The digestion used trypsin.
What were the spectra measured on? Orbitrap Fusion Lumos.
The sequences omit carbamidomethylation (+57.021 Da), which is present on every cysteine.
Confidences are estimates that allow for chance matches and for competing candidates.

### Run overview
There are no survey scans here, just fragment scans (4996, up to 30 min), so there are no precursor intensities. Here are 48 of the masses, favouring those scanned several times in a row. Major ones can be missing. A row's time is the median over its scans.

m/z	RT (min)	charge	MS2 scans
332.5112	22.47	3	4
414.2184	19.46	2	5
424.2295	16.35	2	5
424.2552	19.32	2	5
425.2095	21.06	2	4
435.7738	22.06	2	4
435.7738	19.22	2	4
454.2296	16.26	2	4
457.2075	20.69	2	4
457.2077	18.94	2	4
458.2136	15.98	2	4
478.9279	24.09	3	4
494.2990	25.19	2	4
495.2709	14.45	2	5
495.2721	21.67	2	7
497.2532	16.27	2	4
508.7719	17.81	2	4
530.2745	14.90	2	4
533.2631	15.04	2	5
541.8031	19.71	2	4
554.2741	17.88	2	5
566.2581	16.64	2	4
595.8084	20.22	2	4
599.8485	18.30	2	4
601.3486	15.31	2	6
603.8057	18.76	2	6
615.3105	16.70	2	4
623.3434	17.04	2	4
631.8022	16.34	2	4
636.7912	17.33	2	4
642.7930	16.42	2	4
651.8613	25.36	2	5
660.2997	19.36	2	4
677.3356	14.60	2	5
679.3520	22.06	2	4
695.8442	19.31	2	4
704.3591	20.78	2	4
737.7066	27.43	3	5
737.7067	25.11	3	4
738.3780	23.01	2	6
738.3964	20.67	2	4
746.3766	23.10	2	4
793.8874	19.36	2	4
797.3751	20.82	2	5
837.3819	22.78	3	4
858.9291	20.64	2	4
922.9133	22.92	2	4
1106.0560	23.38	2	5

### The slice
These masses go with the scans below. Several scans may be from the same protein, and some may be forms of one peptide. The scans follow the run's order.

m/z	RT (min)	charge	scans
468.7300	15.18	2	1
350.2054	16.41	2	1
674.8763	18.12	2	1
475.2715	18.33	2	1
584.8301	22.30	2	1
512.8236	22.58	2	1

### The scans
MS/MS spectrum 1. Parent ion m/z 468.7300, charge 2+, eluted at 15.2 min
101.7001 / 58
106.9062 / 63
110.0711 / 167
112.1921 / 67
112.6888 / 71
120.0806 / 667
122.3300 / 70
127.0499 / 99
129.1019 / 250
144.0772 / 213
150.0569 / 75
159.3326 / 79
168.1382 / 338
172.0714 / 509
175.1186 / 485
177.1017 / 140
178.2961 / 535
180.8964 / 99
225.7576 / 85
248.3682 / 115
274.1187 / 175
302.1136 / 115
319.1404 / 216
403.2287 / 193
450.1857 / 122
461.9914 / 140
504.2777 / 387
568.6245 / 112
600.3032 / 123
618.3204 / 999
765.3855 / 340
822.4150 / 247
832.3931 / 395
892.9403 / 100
Possible peptides:
1) NGFNTIDR	95%
Fragment annotation:
618.32	y5
120.08	imm F
172.07	b2
175.12	y1
504.28	y4
765.39	y6
822.42	y7
319.14	b3
144.08	a2
403.23	y3
600.30	y5-18
302.11	b3-17

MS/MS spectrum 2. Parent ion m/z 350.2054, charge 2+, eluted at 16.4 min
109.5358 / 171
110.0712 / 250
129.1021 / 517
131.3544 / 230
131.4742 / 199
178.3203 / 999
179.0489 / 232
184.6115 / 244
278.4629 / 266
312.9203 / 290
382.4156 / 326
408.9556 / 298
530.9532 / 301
Possible peptides:
1) KASPPTV	60%
Fragment annotation: none made

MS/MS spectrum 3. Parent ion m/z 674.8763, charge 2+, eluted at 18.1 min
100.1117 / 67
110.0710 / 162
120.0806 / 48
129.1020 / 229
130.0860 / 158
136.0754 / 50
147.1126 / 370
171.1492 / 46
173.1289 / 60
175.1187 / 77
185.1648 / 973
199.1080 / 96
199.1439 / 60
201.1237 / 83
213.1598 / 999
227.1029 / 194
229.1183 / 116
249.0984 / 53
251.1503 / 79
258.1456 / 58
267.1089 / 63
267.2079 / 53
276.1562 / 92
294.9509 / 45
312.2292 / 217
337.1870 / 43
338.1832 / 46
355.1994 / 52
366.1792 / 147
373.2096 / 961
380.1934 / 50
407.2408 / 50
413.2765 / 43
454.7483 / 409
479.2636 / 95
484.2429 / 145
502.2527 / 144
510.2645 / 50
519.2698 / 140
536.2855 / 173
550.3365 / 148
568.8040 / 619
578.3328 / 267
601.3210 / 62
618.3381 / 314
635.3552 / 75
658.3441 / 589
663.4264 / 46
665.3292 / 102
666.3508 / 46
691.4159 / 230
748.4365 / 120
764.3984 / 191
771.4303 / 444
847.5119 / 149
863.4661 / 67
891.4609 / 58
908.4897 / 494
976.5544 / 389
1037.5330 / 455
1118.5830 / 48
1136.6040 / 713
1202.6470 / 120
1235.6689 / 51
Possible peptides:
1) IVVEHLGVEPEK	99%
Fragment annotation:
213.16	b2
185.16	a2
373.21	y3
1136.60	y10
568.80	y10^2+
658.34	y6
908.49	y8
1037.53	y9
771.43	y7
454.75	y8^2+
976.55	b9
147.11	y1
618.34	y11^2+
578.33	b5
691.42	b6
129.10	y1-18
312.23	b3
227.10	int(EP)
110.07	imm H
130.09	y1-17
847.51	b8
550.34	a5
366.18	int(VEH)
484.24	y4-18
502.25	y4
519.27	y9^2+
748.44	b7
1202.65	b11
229.12	int(VE)
199.11	int(EP-28)
479.26	int(VEHL)
276.16	y2
201.12	int(VE-28)
251.15	int(HL)
267.11	int(EH)
601.32	y5
199.14	int(VV)
258.15	y2-18
891.46	y8-17
249.10	int(EH-18)
355.20	y3-18
1235.67	y11
380.19	int(EHL)
510.26	y9-18^2+
407.24	int(HLGV)
1118.58	y10-18
171.15	int(VV-28)
663.43	a6

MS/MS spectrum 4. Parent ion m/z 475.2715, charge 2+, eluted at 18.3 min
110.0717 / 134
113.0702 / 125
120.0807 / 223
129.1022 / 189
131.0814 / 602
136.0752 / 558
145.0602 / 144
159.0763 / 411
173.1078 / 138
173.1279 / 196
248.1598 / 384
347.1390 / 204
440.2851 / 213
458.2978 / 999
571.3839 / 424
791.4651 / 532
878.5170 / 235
Possible peptides:
1) ASGYLPITK	90%
Fragment annotation:
458.30	y4
131.08	a2
136.08	imm Y
791.47	y7
571.38	y5
159.08	b2
248.16	y2
440.29	y4-18
129.10	y1-18
145.06	int(SG)

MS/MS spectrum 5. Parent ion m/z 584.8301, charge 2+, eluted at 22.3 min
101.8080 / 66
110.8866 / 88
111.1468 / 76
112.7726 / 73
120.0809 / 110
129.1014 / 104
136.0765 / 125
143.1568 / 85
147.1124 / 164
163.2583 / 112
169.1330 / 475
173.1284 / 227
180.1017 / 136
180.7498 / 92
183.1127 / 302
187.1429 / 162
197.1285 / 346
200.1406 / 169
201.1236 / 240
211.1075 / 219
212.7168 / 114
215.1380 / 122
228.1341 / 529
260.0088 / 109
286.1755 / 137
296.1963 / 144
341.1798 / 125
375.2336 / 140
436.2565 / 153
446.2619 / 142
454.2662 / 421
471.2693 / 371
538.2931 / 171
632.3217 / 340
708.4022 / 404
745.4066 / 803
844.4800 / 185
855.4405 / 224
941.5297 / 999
Possible peptides:
1) INPVLADALDK	99%
Fragment annotation:
941.53	y9
745.41	y7
228.13	b2
169.13	int(PV-28)
471.27	y9^2+
197.13	int(PV)
632.32	y6
211.11	b2-17
844.48	y8
200.14	a2
147.11	y1
446.26	y4
129.10	y1-18

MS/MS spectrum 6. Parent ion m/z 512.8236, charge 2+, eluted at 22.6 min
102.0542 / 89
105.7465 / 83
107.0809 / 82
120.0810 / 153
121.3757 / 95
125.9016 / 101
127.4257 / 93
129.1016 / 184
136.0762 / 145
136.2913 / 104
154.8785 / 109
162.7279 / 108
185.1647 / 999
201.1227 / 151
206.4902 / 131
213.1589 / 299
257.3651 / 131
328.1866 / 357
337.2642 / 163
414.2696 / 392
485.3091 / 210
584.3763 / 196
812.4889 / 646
Possible peptides:
1) VIDIVAPIGK	99%
Fragment annotation:
185.16	a2
812.49	y8
414.27	y4
328.19	b3
213.16	b2
485.31	y5
584.38	y6
129.10	y1-18

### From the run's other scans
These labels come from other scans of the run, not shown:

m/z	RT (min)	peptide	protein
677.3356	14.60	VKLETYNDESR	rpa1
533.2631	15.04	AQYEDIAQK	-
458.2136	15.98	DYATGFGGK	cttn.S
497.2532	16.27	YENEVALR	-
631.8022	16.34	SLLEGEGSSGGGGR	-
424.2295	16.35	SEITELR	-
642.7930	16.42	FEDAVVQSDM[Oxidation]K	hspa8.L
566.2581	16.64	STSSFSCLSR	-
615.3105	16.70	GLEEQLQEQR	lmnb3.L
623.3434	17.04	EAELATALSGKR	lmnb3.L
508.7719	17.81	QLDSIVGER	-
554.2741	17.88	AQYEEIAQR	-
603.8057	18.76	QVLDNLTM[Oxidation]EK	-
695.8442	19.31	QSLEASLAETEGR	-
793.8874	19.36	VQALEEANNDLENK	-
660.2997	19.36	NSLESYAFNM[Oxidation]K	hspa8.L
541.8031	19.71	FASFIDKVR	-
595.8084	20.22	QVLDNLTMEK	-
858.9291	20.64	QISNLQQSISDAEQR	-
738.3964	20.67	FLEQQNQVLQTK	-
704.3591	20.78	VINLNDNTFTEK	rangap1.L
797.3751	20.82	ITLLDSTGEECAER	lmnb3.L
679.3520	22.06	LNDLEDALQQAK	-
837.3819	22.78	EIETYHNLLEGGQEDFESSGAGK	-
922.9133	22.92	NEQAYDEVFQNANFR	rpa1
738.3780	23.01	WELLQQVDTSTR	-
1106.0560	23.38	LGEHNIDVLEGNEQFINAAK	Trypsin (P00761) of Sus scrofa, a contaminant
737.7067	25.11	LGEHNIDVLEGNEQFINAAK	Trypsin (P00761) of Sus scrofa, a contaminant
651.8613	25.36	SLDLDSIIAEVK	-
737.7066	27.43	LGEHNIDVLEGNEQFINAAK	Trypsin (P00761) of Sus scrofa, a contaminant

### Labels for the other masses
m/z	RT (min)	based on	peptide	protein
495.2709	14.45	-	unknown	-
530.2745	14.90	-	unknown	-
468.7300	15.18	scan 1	NGFNTIDR	-
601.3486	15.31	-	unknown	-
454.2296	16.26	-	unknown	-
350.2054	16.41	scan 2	KASPPTV (uncertain)	-
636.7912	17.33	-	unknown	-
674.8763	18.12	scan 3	IVVEHLGVEPEK	-
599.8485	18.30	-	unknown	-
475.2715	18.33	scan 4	ASGYLPITK	-
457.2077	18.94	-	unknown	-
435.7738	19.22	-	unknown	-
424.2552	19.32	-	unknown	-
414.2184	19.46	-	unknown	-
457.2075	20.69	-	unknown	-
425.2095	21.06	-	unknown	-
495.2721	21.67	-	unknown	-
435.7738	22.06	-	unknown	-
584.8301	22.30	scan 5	INPVLADALDK	-
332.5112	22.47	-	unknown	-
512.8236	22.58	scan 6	VIDIVAPIGK	-
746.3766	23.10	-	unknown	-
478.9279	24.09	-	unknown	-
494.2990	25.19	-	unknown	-